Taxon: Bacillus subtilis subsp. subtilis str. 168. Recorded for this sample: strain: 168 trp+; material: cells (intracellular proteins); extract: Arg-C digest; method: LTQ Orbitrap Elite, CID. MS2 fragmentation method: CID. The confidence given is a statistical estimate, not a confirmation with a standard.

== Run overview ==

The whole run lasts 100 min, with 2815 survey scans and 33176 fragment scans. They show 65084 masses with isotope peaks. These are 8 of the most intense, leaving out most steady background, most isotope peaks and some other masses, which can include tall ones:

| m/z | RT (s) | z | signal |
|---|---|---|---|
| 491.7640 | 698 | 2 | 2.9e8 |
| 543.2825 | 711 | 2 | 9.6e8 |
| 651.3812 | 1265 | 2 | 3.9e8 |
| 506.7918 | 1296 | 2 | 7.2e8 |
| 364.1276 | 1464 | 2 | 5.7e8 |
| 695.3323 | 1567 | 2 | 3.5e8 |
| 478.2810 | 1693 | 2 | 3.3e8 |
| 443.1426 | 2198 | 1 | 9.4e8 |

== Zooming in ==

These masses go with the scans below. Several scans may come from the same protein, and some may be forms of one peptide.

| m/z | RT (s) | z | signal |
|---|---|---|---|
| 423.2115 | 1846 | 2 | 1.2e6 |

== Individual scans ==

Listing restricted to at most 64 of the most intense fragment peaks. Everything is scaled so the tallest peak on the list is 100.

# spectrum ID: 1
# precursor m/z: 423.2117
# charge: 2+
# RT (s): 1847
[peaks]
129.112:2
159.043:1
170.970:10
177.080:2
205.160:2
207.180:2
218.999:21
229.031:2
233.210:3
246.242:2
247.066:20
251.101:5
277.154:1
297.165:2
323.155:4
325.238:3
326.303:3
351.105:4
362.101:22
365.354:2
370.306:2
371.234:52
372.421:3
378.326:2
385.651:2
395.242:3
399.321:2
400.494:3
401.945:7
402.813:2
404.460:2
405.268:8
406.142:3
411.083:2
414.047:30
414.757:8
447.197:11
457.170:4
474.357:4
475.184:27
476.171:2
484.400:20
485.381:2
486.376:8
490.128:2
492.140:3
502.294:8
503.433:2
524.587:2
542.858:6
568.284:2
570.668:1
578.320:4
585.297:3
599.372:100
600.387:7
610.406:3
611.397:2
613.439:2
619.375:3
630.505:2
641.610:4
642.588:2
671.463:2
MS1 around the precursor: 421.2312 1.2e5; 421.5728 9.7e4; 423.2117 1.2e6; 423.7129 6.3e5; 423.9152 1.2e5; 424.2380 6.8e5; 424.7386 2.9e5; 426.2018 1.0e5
Peptide: unidentified

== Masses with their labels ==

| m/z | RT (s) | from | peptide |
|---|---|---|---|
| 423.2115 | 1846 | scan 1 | unassigned |